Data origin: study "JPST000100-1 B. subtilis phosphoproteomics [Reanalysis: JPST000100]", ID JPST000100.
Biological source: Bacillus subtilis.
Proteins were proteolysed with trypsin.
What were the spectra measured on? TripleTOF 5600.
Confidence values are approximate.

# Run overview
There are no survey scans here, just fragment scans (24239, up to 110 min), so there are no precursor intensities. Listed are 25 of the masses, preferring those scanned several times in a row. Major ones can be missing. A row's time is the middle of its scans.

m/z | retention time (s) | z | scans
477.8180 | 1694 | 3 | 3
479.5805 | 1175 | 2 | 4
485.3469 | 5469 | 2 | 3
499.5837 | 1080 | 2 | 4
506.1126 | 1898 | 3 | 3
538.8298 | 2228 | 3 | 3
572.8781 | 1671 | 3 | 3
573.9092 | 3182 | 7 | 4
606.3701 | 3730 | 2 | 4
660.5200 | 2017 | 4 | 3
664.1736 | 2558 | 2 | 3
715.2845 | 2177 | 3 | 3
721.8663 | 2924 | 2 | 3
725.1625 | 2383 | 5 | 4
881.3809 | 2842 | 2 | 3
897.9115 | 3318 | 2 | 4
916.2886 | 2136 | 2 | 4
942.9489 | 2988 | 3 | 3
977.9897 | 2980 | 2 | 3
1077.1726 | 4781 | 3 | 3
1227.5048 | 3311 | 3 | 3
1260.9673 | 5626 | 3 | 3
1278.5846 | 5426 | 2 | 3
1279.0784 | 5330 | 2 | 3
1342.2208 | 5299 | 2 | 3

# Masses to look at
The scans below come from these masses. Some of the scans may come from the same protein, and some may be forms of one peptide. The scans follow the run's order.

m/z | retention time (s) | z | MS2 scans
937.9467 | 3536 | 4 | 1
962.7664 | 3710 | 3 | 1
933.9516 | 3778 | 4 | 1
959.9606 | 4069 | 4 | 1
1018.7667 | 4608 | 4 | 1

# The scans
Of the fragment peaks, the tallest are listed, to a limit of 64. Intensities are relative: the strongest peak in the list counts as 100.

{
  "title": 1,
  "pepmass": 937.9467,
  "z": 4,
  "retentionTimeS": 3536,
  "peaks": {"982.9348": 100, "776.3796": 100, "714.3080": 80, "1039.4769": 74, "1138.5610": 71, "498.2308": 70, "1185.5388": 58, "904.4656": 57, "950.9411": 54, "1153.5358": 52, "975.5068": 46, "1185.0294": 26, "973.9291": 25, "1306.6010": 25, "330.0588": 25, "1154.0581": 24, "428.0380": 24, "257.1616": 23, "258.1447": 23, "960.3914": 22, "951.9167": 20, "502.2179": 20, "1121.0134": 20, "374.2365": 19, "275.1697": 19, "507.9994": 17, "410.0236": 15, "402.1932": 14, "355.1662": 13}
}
Best hit: RPEDTDM[Oxidation]VIFRENTEDIYAGIEYAKGSEEVQK
Conf.: probable, 90%
Alternatives: -
Protein: Isocitrate dehydrogenase [NADP] (icd, P39126)
Assigned peaks: 275.1697 y2; 374.2365 y3; 776.3796 y7; 904.4656 y8; 975.5068 y9; 1138.5610 y10; 498.2308 b4; 714.3080 b6; 960.3914 b8; 982.9348 b16++; 1039.4769 b17++; 1121.0134 b18++; 1185.0294 b20++; 257.1616 y2-H2O; 258.1447 y2-NH3; 973.9291 b16-H2O++; 1185.5388 b20++ isotope

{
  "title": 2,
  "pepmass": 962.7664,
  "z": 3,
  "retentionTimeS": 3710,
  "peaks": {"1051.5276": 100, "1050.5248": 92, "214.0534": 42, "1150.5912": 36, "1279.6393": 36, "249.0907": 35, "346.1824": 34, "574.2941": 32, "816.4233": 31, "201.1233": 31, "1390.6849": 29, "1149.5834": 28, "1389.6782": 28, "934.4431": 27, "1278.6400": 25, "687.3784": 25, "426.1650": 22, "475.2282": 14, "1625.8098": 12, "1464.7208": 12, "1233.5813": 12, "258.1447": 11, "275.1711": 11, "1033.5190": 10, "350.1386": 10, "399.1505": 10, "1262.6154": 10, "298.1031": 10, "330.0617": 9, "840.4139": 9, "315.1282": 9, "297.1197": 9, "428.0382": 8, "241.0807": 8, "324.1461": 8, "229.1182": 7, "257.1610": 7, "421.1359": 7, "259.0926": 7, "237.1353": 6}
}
Best hit: TM[Oxidation]TDGYDSWWHVGVAEVSEQESVQK at M+2
Conf.: probable, 90%
Alternatives: -
Protein: 3D-(3,5/4)-trihydroxycyclohexane-1,2-dione hydrolase (iolD, P42415)
Assigned peaks: 275.1711 y2; 934.4431 y8; 1033.5190 y9; 1233.5813 y11; 1389.6782 y13; 1625.8098 y15; 249.0907 b2; 350.1386 b3; 257.1610 y2-H2O; 258.1447 y2-NH3; 1390.6849 y13 isotope

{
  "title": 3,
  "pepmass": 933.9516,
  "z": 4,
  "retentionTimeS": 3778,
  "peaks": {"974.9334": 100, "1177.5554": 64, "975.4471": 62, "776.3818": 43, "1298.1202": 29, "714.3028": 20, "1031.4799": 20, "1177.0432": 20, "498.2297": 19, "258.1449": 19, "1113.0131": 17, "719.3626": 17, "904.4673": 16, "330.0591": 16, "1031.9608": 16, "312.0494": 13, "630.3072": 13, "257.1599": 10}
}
Against scan 1, the neutral mass is about 15.98 Da lighter. Shared peaks include that scan's b4, b6, y7 and y8. Shifted by that mass, divided by the ion's charge: scan 1's b16++ to 974.9334, b17++ to 1031.4799, b18++ to 1113.0131, b20++ to 1177.0432.
Best hit: RPEDTDMVIFRENTEDIYAGIEYAKGSEEVQK
Conf.: probable, 90%
Alternatives: -
Protein: Isocitrate dehydrogenase [NADP] (icd, P39126)
Assigned peaks: 719.3626 y6; 776.3818 y7; 904.4673 y8; 498.2297 b4; 714.3028 b6; 974.9334 b16++; 1031.4799 b17++; 1113.0131 b18++; 1177.0432 b20++; 1298.1202 b22++; 257.1599 y2-H2O; 258.1449 y2-NH3

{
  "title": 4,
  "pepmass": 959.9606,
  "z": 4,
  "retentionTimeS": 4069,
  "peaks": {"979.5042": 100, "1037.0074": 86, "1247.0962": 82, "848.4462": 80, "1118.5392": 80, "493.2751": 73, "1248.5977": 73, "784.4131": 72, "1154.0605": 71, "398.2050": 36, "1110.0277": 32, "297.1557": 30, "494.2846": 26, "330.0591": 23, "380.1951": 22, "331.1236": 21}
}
Best hit: AGPATIC[Carbamidomethyl]ISQDVEGEAYDFDESFFVKRVHYIDR at M+2
Conf.: probable, 90%
Alternatives: -
Protein: 3D-(3,5/4)-trihydroxycyclohexane-1,2-dione hydrolase (iolD, P42415)
Assigned peaks: 848.4462 y13++; 979.5042 y15++; 1037.0074 y16++; 1118.5392 y17++; 1154.0605 y18++; 1247.0962 y20++; 297.1557 b4; 398.2050 b5; 784.4131 b8; 1110.0277 y17-NH3++; 380.1951 b5-H2O; 493.2751 b6-H2O; 331.1236 int(SQD)

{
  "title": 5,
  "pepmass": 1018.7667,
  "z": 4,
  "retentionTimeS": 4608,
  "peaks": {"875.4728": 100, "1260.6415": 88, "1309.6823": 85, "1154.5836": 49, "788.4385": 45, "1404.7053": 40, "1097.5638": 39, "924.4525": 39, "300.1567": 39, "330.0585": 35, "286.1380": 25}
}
Best hit: LEGEVDGPEEFHLVIVDN[Deamidated]GRSNILGTEFQSVLQC[Carbamidomethyl]IR at M+1
Conf.: outside chance, 35%
Alternatives: LEGEVDGPEEFHLVIVDNGRSNILGTEFQSVLQC[Carbamidomethyl]IR at M+2 (outside chance, 15%); LEGEVDGPEEFHLVIVDNGRSN[Deamidated]ILGTEFQSVLQC[Carbamidomethyl]IR at M+1 (outside chance, 10%); another sequence or form (uncertain, 40%)
Protein: Lactate utilization protein B (lutB, O07021), if the peptide is right
Assigned peaks, taking the likeliest candidate: 788.4385 y6; 875.4728 y7; 1154.5836 y20++; 1260.6415 y22++; 300.1567 b3; 924.4525 y16-NH3++; 286.1380 int(GEV)

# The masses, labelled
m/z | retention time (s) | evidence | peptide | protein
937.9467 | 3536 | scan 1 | RPEDTDM[Oxidation]VIFRENTEDIYAGIEYAKGSEEVQK | icd
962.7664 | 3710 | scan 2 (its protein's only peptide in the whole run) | TM[Oxidation]TDGYDSWWHVGVAEVSEQESVQK at M+2 | iolD (rests on one peptide)
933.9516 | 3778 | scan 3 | RPEDTDMVIFRENTEDIYAGIEYAKGSEEVQK | icd
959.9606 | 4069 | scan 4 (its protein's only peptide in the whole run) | AGPATIC[Carbamidomethyl]ISQDVEGEAYDFDESFFVKRVHYIDR at M+2 | iolD (rests on one peptide)
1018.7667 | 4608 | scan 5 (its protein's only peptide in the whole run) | LEGEVDGPEEFHLVIVDN[Deamidated]GRSNILGTEFQSVLQC[Carbamidomethyl]IR at M+1 (only a guess) | lutB, if the peptide is right (rests on one peptide)

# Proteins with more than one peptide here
- Scans 2 and 4: 2 peptides of 3D-(3,5/4)-trihydroxycyclohexane-1,2-dione hydrolase (iolD, P42415). These scans cover residues 180-212 and 598-622 of its 637 residues.